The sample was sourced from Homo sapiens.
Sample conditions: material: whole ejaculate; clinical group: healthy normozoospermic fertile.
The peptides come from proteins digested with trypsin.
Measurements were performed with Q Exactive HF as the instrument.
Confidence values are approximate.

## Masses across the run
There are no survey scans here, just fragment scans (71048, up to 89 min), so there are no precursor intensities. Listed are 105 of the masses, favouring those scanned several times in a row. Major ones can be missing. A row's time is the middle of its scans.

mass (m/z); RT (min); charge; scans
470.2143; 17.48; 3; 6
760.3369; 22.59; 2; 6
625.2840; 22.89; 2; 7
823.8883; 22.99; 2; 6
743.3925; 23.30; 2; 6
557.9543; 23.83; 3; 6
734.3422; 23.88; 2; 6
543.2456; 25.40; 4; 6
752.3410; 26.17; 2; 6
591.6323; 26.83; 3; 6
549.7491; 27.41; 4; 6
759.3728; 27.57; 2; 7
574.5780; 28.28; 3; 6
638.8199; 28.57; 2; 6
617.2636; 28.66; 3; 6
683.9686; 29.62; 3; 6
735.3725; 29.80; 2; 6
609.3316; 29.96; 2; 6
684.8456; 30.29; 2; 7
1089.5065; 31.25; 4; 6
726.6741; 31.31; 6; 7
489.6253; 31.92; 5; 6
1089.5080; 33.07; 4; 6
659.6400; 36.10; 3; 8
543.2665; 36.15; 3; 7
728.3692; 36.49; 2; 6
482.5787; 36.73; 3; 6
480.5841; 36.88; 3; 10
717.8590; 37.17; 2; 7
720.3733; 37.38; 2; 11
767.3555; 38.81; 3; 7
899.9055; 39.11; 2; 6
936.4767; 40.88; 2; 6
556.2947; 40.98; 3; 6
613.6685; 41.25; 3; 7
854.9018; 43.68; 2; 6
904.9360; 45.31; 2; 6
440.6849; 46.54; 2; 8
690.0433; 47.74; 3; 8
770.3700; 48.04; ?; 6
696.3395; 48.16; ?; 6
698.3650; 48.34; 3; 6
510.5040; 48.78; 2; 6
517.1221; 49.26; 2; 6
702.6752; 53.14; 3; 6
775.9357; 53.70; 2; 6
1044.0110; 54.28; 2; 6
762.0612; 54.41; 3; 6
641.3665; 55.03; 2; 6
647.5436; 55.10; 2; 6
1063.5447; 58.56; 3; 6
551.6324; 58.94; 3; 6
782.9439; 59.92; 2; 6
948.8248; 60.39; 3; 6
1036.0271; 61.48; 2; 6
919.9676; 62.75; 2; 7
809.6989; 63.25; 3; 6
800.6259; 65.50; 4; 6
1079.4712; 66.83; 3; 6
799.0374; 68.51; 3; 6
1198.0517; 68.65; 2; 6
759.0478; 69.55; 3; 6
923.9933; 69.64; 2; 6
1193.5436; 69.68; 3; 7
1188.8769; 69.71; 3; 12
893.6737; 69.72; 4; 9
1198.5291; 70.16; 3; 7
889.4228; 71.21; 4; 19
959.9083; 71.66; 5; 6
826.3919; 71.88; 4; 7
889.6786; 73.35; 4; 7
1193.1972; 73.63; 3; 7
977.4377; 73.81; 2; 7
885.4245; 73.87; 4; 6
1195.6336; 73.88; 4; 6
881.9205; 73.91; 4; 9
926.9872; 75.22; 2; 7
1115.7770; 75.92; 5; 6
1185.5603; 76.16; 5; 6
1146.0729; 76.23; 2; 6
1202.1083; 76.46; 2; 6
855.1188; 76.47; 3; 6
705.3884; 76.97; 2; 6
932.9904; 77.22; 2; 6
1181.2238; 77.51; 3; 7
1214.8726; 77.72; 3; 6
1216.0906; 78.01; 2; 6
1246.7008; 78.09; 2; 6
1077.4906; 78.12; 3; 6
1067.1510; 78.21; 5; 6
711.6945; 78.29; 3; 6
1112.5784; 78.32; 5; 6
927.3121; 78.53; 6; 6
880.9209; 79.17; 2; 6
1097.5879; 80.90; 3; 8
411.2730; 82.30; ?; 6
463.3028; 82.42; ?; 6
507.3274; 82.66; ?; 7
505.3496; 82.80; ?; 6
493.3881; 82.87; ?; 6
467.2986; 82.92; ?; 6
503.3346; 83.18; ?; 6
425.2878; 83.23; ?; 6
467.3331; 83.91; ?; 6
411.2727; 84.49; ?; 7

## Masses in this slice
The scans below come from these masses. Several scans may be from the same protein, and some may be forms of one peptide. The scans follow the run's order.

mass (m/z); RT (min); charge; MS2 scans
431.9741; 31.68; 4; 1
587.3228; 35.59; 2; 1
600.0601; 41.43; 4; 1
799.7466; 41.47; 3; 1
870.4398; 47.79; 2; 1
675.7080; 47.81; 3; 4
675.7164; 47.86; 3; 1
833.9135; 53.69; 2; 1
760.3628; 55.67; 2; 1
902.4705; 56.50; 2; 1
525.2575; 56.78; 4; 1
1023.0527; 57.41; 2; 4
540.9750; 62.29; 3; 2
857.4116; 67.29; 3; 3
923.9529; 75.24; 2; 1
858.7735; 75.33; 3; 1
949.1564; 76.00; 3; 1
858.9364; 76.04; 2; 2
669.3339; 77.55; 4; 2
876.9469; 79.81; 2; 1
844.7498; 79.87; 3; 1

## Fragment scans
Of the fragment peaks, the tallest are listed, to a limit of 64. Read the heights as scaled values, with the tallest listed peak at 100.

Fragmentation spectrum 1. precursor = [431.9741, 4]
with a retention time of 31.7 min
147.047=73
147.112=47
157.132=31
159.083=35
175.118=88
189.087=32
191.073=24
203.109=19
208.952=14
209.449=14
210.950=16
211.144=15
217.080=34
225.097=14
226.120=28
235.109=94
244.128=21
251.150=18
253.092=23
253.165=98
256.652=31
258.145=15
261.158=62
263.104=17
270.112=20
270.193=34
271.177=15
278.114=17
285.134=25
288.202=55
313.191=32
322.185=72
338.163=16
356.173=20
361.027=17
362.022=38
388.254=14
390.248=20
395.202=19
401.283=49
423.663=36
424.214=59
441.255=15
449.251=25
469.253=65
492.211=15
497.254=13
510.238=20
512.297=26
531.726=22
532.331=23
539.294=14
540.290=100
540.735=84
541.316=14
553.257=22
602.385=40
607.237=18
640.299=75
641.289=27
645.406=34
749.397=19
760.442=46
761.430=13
ID: no reliable match

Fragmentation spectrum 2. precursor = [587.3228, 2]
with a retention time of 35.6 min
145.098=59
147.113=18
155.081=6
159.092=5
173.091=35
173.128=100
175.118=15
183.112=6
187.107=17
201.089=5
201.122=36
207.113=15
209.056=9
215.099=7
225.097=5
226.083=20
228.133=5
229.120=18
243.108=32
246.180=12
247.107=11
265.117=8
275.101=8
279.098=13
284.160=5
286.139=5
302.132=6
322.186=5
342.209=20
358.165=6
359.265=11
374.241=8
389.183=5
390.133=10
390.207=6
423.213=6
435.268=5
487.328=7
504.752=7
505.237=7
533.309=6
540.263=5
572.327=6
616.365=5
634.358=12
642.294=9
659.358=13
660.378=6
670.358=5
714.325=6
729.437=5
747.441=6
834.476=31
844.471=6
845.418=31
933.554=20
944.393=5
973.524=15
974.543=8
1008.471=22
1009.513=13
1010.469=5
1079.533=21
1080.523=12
ID: TVEDLELNIK - confident
Ions assigned: 147.113 y1; 173.128 a2; 183.112 b2-H2O; 201.122 b2; 374.241 y3; 487.328 y4; 540.263 b5-H2O; 616.365 y5; 729.437 y6; 844.471 y7; 973.524 y8; 1009.513 b9-H2O

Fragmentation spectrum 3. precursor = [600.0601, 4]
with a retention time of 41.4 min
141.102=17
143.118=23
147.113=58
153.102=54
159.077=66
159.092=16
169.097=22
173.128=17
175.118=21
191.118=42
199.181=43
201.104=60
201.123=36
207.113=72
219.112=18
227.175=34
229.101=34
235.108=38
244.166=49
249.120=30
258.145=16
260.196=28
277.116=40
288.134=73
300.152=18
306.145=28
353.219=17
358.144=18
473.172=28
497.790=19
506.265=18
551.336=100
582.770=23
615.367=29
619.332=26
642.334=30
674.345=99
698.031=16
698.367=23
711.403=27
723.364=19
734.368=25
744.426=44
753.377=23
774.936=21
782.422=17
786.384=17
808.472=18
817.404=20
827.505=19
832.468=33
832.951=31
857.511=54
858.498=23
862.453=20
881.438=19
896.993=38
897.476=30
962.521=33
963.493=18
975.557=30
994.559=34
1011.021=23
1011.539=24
ID: ASFAPMEDKLNQAHLEVQQLK - confident
Ions assigned: 147.113 y1; 159.077 b2; 260.196 y2; 288.134 b3-H2O; 306.145 b3; 358.144 int PME; 473.172 int PMED; 497.790 y8 2+; 674.345 y17 3+; 698.031 y18 3+; 698.367 y18 3+ iso1; 744.426 y6; 774.936 y13 2+; 832.468 y14 2+; 857.511 y7; 896.993 y15 2+; 994.559 y8; 1011.021 y17 2+

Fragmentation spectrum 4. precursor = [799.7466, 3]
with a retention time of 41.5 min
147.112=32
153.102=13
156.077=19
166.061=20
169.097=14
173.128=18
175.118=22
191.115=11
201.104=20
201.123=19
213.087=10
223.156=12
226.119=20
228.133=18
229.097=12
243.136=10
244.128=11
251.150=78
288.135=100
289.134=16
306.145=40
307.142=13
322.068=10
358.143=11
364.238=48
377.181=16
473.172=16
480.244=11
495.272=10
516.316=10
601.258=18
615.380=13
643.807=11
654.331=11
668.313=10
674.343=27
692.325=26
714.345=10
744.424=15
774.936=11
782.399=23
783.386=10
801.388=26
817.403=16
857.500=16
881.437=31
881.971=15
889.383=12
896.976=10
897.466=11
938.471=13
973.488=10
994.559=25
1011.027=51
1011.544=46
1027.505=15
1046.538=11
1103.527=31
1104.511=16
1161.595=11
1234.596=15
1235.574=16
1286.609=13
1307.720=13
The same neutral mass as scan 3, in a different charge state and at about the same time. Shared peaks include scan 3's b3, y1, y6, y7, y8, y13 2+, y15 2+ and y17 2+.
ID: ASFAPMEDKLNQAHLEVQQLK - confident
Ions assigned: 147.112 y1; 288.135 b3-H2O; 306.145 b3; 358.143 int PME; 377.181 b4; 473.172 int PMED; 516.316 y4; 615.380 y5; 714.345 int PMEDKL; 744.424 y6; 774.936 y13 2+; 857.500 y7; 896.976 y15 2+; 994.559 y8; 1011.027 y17 2+; 1046.538 y18 2+; 1307.720 y11
Likely also present: IHIMPSLNPDGFEK (2+), giving 251.150 b2; 480.244 y4; 495.272 b4; 692.325 y6; 1103.527 y10

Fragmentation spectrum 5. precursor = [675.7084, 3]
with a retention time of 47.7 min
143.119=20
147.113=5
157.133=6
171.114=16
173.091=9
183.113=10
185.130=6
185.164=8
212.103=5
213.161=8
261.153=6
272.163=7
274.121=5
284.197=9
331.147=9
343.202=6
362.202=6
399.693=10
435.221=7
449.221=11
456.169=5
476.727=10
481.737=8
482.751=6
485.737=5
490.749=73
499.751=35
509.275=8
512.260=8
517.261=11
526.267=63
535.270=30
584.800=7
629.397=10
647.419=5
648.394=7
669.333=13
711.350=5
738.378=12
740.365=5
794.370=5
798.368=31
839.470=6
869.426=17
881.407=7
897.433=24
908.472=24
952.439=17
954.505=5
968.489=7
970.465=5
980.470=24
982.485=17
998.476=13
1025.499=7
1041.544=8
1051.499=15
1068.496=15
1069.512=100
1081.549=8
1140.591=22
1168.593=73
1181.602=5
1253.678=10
ID: no peptide assigned

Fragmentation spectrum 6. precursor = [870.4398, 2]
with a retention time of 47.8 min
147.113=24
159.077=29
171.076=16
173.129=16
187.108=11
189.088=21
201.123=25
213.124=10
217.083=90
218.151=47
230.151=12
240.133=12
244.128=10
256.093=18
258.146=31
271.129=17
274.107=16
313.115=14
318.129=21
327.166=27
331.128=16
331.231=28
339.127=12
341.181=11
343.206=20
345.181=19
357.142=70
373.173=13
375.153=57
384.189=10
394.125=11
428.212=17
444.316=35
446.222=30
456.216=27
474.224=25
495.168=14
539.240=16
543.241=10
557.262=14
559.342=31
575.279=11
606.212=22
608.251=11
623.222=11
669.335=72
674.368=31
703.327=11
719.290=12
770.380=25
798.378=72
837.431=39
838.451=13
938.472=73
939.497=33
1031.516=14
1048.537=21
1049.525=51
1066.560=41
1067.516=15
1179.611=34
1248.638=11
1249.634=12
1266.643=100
ID: TDTGVSLQTYDDLLAK - confident
Ions assigned: 147.113 y1; 159.077 int TG; 187.108 int VS; 189.088 a2; 201.123 y2-NH3; 217.083 b2; 218.151 y2; 240.133 int TGV-H2O; 244.128 int GVS; 258.146 int TGV; 318.129 b3; 331.231 y3; 357.142 b4-H2O; 375.153 b4; 394.125 int YDD; 444.316 y4; 446.222 a5; 456.216 b5-H2O; 474.224 b5; 495.168 int TYDD; 543.241 b6-H2O; 559.342 y5; 674.368 y6; 837.431 y7; 938.472 y8; 1048.537 y9-H2O; 1049.525 y9-NH3; 1066.560 y9; 1179.611 y10; 1248.638 y11-H2O; 1249.634 y11-NH3; 1266.643 y11

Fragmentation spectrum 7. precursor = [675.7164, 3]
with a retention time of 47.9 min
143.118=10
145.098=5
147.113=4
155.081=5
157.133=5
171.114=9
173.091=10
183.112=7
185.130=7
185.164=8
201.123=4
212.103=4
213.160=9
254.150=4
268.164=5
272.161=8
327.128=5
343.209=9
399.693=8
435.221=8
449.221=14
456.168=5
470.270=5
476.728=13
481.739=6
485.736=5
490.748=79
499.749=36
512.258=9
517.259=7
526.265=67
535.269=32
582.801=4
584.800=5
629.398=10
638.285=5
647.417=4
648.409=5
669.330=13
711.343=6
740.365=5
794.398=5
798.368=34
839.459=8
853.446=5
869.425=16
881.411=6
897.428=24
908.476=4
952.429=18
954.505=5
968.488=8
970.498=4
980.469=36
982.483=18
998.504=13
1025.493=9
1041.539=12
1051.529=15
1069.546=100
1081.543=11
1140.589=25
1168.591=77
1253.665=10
ID: not identified

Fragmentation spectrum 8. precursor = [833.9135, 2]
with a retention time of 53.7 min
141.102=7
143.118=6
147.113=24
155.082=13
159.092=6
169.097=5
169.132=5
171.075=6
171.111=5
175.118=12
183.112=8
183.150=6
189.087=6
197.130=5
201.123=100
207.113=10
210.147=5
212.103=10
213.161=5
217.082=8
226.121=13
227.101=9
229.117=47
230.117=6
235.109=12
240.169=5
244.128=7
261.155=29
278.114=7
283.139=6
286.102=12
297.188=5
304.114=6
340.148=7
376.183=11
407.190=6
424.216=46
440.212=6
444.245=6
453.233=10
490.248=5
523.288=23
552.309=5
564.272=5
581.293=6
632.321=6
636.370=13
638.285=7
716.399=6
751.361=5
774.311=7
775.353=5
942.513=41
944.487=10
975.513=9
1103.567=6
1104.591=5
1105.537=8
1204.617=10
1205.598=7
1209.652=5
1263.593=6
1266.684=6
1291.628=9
ID: not identified

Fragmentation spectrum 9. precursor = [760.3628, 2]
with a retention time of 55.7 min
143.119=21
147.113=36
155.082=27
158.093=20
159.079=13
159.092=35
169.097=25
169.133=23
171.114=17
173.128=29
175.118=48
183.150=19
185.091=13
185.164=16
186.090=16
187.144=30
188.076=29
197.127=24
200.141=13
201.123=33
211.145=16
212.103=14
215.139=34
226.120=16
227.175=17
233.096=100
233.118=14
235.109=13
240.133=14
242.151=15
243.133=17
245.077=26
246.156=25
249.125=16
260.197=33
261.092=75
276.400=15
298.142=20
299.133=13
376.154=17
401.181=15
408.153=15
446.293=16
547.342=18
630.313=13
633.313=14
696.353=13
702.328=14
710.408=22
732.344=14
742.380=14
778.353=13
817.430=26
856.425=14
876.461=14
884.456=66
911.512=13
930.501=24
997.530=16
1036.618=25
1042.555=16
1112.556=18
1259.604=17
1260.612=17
ID: MEFDIC(pam)YTSVLK - probable
Ions assigned: 147.113 y1; 233.096 a2; 260.197 y2; 261.092 b2; 408.153 b3; 446.293 y4; 547.342 y5; 630.313 y10 2+; 710.408 y6; 884.456 y7; 997.530 y8; 1112.556 y9; 1259.604 y10; 1260.612 y10 iso1

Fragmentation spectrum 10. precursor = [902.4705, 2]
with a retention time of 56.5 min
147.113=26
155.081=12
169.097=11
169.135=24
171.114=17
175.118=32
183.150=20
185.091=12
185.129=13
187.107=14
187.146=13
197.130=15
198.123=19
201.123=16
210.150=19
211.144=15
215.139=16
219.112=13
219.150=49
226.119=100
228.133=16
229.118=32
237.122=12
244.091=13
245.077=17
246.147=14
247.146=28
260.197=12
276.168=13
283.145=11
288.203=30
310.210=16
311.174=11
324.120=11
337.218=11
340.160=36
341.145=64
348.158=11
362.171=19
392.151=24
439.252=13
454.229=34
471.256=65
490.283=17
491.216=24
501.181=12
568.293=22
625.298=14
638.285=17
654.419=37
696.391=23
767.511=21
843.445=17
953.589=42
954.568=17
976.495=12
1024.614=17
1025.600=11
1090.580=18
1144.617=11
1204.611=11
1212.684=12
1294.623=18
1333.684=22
ID: VFDEFKPLVEEPQNL - probable
Ions assigned: 219.150 a2; 229.118 y2-NH3; 246.147 y2; 247.146 b2; 362.171 b3; 454.229 y4-NH3; 471.256 y4; 491.216 b4; 638.285 b5; 976.495 b8; 1204.611 b10; 1333.684 b11

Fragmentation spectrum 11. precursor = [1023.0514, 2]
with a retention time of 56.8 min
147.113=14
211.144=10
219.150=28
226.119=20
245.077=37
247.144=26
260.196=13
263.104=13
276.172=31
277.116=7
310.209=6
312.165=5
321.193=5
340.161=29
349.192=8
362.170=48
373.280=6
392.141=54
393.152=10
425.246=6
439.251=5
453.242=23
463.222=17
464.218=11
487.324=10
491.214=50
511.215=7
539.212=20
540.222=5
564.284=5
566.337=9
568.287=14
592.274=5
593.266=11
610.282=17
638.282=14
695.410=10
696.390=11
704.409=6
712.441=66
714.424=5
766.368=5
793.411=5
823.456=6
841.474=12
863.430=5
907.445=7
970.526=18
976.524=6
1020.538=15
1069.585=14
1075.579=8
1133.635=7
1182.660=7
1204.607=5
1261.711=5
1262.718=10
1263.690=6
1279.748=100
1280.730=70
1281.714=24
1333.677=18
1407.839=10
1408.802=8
Compared with scan 10, this peptide measures about 241.16 Da heavier. Shared peaks include scan 10's b2, b3, b4, b5, b10 and b11.
ID: VFDEFKPLVEEPQNLIK - confident
Ions assigned: 147.113 y1; 211.144 int PL; 219.150 a2; 226.119 int PQ; 245.077 int DE; 247.144 b2; 260.196 y2; 263.104 int FD; 276.172 int FK; 277.116 int EF; 340.161 int PQN; 362.170 b3; 373.280 y3; 439.251 int PLVE; 453.242 int PQNL; 487.324 y4; 491.214 b4; 539.212 int FDEF; 610.282 a5; 638.282 b5; 695.410 y6-NH3; 704.409 y12 2+; 712.441 y6; 766.368 b6; 823.456 y7-H2O; 841.474 y7; 863.430 b7; 970.526 y8; 976.524 b8; 1069.585 y9; 1075.579 b9; 1182.660 y10; 1204.607 b10; 1261.711 y11-H2O; 1262.718 y11-NH3; 1279.748 y11; 1333.677 b11; 1407.839 y12

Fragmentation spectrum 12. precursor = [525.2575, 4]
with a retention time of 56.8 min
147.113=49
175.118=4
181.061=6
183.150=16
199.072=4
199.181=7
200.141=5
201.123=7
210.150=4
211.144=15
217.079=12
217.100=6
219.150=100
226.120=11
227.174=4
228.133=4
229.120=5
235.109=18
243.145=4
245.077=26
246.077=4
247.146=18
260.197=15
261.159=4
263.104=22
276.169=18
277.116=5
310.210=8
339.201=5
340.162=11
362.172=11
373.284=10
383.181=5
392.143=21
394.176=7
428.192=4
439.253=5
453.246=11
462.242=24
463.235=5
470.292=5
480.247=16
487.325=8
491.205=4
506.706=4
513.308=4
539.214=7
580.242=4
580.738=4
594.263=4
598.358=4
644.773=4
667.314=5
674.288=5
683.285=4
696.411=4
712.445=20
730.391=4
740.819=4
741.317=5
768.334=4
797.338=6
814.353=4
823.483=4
Against scan 11, this peptide measures about 52.91 Da heavier. The peaks in common include that scan's b2, b3, y1, y2, y3, y4 and y6.
ID: VFDEFKPLVEEPQNLIK with an iron(III) ion in place of three protons (+52.911 Da); the site is not settled - probable
Ions assigned: 147.113 y1; 183.150 int PL-CO; 199.181 int LI-CO; 200.141 int NL-CO; 211.144 int PL; 219.150 a2; 226.120 int PQ; 227.174 int LI; 228.133 int NL; 235.109 int FD-CO; 245.077 int DE; 247.146 b2; 260.197 y2; 263.104 int FD; 340.162 int PQN; 362.172 b3; 373.284 y3; 453.246 int PQNL; 470.292 y4-NH3; 480.247 b8-NH3 2+; 487.325 y4; 539.214 int FDEF; 598.358 y5-NH3; 712.445 y6; 797.338 b13-H2O 2+; 823.483 y7-H2O

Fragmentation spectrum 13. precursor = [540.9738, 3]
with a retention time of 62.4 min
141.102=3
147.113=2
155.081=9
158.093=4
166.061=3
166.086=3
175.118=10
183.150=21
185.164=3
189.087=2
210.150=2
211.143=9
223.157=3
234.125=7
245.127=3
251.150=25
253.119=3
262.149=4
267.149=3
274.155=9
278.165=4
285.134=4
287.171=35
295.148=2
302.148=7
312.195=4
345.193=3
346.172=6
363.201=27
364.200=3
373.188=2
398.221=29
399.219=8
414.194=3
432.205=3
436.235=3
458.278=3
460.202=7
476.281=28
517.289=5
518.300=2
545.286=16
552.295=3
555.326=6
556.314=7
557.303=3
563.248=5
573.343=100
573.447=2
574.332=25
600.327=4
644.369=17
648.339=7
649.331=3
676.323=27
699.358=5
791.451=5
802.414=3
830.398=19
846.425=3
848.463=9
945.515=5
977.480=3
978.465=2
ID: no peptide assigned

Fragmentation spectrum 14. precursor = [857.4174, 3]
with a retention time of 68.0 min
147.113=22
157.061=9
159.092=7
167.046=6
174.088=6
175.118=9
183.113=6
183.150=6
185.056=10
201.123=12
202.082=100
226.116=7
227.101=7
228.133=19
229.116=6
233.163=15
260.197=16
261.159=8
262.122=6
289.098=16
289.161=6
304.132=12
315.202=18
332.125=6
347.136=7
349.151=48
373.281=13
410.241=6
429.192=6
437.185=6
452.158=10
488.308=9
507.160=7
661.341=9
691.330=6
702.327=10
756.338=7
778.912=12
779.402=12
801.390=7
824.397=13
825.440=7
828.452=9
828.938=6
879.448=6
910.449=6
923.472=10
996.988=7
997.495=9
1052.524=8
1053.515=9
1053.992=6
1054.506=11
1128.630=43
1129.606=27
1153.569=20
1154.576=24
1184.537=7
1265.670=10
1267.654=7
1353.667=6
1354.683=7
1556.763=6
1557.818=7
ID: unknown

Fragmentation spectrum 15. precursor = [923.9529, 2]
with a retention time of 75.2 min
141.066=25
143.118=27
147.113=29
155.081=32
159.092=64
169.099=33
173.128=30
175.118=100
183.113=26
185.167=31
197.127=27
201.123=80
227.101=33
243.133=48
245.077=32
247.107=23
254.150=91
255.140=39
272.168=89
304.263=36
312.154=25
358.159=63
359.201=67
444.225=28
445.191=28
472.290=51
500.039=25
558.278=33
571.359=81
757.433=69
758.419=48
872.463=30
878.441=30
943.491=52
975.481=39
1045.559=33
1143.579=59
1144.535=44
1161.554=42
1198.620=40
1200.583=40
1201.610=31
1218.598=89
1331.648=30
ID: ASLEDLGW(diox)ADWVLSPR - probable
Ions assigned: 141.066 b2-H2O; 159.092 imm(W); 173.128 int SL-CO; 175.118 y1; 183.113 int SL-H2O; 201.123 int SL; 243.133 int LE; 245.077 int ED; 254.150 b3-H2O; 255.140 y2-NH3; 272.168 y2; 358.159 int LED; 359.201 y3; 445.191 int SLED; 472.290 y4; 571.359 y5; 757.433 y6; 872.463 y7; 943.491 y8; 1143.579 y9-H2O; 1144.535 y9-NH3; 1161.554 y9; 1200.583 y10-H2O; 1218.598 y10; 1331.648 y11

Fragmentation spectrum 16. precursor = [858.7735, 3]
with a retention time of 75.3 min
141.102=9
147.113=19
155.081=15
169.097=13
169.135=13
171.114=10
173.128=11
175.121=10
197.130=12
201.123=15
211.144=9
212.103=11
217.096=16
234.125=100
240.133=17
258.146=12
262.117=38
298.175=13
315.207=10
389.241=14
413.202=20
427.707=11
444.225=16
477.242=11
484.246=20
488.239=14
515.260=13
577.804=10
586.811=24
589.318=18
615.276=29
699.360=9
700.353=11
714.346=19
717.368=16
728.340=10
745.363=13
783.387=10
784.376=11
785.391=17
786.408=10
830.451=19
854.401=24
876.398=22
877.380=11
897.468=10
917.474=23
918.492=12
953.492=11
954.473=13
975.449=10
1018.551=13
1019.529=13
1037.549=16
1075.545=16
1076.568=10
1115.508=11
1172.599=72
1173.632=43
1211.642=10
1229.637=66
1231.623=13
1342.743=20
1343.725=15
ID: NFPVTDAMVASVLGPGTSLQAELEK - confident
Ions assigned: 147.113 y1; 155.081 int GP; 169.135 int PV-CO; 171.114 int VA; 173.128 int VT-CO; 197.130 int PV; 201.123 int VT; 212.103 int GPG; 234.125 a2; 258.146 y2-H2O; 262.117 b2; 298.175 int PVT; 389.241 y3; 413.202 int PVTD; 577.804 y11-H2O 2+; 586.811 y11 2+; 589.318 y5; 615.276 int PVTDAM; 699.360 y6-H2O; 700.353 y6-NH3; 717.368 y6; 728.340 b7-NH3; 745.363 b7; 830.451 y7; 876.398 b8; 975.449 b9; 1018.551 y9; 1075.545 y10; 1115.508 b11-H2O; 1172.599 y11; 1211.642 y12-H2O; 1229.637 y12; 1342.743 y13

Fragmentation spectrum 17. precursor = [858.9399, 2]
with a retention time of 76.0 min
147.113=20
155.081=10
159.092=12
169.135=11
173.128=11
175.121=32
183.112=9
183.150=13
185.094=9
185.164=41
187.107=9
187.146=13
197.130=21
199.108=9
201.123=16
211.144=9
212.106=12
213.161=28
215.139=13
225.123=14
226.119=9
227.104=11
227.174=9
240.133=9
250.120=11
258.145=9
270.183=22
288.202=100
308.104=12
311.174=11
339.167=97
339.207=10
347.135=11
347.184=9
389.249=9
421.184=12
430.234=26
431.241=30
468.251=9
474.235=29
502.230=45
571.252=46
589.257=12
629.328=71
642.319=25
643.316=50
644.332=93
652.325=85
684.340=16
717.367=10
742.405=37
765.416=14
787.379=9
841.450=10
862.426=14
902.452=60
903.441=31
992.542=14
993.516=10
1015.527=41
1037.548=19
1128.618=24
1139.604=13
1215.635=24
ID: (pyro)-QLNYSLLC(cam)LPEDIR - confident
Ions assigned: 173.128 int SL-CO; 175.121 y1; 183.112 int SL-H2O; 183.150 int LP-CO; 197.130 a2; 199.108 int PE-CO; 201.123 int SL; 211.144 int LP; 225.123 b2; 227.104 int PE; 227.174 int LL; 288.202 y2; 311.174 a3; 339.167 b3; 474.235 a4; 502.230 b4; 571.252 b5-H2O; 589.257 b5; 629.328 y5; 684.340 b6-H2O; 742.405 y6; 902.452 y7; 1015.527 y8; 1128.618 y9; 1215.635 y10

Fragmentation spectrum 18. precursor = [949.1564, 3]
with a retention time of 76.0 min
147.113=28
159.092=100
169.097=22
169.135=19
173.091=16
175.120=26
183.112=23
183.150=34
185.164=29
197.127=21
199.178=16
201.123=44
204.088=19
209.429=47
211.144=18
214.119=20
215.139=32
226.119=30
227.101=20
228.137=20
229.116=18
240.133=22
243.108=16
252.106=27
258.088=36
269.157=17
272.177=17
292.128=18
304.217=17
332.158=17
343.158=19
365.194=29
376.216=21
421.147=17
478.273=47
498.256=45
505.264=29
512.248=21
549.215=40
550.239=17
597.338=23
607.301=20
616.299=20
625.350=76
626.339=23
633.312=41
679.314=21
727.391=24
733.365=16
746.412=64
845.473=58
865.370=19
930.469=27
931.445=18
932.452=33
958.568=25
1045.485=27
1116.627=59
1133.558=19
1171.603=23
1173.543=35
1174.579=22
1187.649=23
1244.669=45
ID: GGHLLFPC(cam)YQWLEGAGTLVLQEGTAK - probable
Ions assigned: 147.113 y1; 159.092 imm(W); 173.091 int TA; 197.127 int TL-H2O; 201.123 y2-NH3; 215.139 int TL; 252.106 b3; 258.088 int PC(cam); 292.128 int YQ; 365.194 b4; 376.216 y4; 478.273 b5; 505.264 y5; 616.299 y6-NH3; 625.350 b6; 633.312 y6; 746.412 y7; 845.473 y8; 958.568 y9; 1045.485 b9; 1116.627 y11; 1173.543 b10; 1187.649 y12; 1244.669 y13

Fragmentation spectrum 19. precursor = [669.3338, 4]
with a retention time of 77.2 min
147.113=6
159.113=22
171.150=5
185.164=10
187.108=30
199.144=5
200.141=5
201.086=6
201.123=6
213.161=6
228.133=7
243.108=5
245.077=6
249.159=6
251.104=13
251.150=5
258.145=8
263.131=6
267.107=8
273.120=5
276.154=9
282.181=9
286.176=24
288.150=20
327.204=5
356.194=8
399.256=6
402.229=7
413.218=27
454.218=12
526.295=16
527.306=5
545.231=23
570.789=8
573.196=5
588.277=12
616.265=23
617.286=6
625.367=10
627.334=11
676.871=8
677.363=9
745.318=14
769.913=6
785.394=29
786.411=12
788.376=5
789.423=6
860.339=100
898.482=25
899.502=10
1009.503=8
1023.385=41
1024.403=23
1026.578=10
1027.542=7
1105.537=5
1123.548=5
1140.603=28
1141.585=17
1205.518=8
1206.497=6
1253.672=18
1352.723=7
ID: RMPC(cam)AEDYLSVVLNQLC(cam)VLHEK - confident
Ions assigned: 147.113 y1; 159.113 int SV-CO; 171.150 int VV-CO; 185.164 int VL-CO; 187.108 int SV; 199.144 int VV; 200.141 int LN-CO; 201.086 int AE; 201.123 int LS; 213.161 int VL; 228.133 int LN; 243.108 int NQ; 245.077 int ED; 251.150 int LH; 258.145 y2-H2O; 267.107 int HE; 273.120 b4 2+; 276.154 y2; 286.176 int SVV; 288.150 b2; 327.204 int VLN; 356.194 int LNQ; 413.218 y3; 526.295 y4; 545.231 b4; 570.789 y9 2+; 573.196 int PC(cam)AED; 588.277 a5; 616.265 b5; 625.367 y5; 627.334 y10 2+; 676.871 y11 2+; 745.318 b6; 769.913 y13 2+; 785.394 y6; 860.339 b7; 898.482 y7; 1009.503 y8-NH3; 1023.385 b8; 1123.548 y9-NH3; 1140.603 y9; 1205.518 b10-H2O; 1206.497 b10-NH3; 1253.672 y10; 1352.723 y11

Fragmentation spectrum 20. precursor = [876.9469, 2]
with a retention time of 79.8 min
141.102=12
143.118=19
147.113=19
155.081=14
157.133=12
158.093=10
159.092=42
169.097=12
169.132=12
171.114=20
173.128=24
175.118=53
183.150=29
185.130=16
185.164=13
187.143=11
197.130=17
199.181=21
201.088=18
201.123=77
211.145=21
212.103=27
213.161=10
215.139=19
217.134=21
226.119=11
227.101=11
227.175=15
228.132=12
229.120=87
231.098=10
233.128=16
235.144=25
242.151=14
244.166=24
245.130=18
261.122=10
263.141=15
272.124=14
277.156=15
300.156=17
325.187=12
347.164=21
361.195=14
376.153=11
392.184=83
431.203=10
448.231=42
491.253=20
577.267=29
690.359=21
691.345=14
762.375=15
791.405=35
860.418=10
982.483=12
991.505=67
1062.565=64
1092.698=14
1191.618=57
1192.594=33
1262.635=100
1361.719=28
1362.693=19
ID: DLYVAEALSTLESWR - confident
Ions assigned: 143.118 int VA-CO; 157.133 int AL-CO; 158.093 y1-NH3; 159.092 imm(W); 171.114 int VA; 175.118 y1; 185.130 int AL; 187.143 int TL-CO; 197.130 int TL-H2O; 201.088 int AE; 201.123 a2; 215.139 int TL; 229.120 b2; 235.144 int YV-CO; 263.141 int YV; 272.124 int AEA; 277.156 int LY; 300.156 int VAE; 361.195 y2; 392.184 b3; 431.203 y3-NH3; 448.231 y3; 491.253 b4; 577.267 y4; 690.359 y5; 762.375 b7; 791.405 y6; 860.418 y7-H2O; 991.505 y8; 1062.565 y9; 1191.618 y10; 1262.635 y11; 1361.719 y12

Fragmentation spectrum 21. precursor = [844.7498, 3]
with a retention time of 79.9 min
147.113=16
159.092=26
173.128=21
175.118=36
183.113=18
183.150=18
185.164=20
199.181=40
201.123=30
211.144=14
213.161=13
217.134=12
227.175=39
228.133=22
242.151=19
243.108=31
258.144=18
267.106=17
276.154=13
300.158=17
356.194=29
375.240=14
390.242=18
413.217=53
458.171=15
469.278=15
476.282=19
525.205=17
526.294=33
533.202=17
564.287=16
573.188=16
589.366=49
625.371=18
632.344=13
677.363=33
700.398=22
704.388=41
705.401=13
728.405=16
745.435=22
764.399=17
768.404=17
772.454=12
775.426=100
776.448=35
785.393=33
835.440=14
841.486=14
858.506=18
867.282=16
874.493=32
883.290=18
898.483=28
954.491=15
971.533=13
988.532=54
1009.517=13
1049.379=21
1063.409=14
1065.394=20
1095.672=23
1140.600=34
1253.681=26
ID: no reliable match

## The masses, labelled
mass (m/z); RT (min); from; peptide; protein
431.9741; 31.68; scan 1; unknown; -
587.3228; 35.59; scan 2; TVEDLELNIK; ALOX15B
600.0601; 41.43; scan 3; ASFAPMEDKLNQAHLEVQQLK; ODF2
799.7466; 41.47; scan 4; ASFAPMEDKLNQAHLEVQQLK; ODF2
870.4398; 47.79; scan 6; TDTGVSLQTYDDLLAK; GDF15
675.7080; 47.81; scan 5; unknown; -
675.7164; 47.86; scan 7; unknown; -
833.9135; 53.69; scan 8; unknown; -
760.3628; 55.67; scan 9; MEFDIC(pam)YTSVLK; PGAM2
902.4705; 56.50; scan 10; VFDEFKPLVEEPQNL; ALB
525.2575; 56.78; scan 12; VFDEFKPLVEEPQNLIK with an iron(III) ion in place of three protons (+52.911 Da); the site is not settled; ALB
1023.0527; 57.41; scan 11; VFDEFKPLVEEPQNLIK; ALB
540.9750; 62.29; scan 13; unknown; -
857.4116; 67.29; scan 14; unknown; -
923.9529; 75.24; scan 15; ASLEDLGW(diox)ADWVLSPR; GDF15
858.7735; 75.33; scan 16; NFPVTDAMVASVLGPGTSLQAELEK; ALOX15B
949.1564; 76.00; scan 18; GGHLLFPC(cam)YQWLEGAGTLVLQEGTAK; ALOX15B
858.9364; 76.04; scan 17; (pyro)-QLNYSLLC(cam)LPEDIR; ALOX15B
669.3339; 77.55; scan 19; RMPC(cam)AEDYLSVVLNQLC(cam)VLHEK; ALB
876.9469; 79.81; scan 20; DLYVAEALSTLESWR; ODF2
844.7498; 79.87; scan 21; unknown; -

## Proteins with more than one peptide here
- Scans 2, 16, 17 and 18: 4 peptides of Polyunsaturated fatty acid lipoxygenase ALOX15B (ALOX15B, O15296). These scans cover residues 99-124, 166-175, 260-284 and 448-461 of its 676 residues.
- Scans 3, 4 and 20: 2 peptides of Outer dense fiber protein 2 (ODF2, Q5BJF6). These scans cover residues 431-445 and 513-533 of its 829 residues.
- Scans 6 and 15: 2 peptides of Growth/differentiation factor 15 (GDF15, Q99988). These scans cover residues 218-233 and 288-303 of its 308 residues.
- Scans 10, 11, 12 and 19: 3 peptides of Albumin (ALB, P02768). These scans cover residues 397-413 and 469-490 of its 609 residues.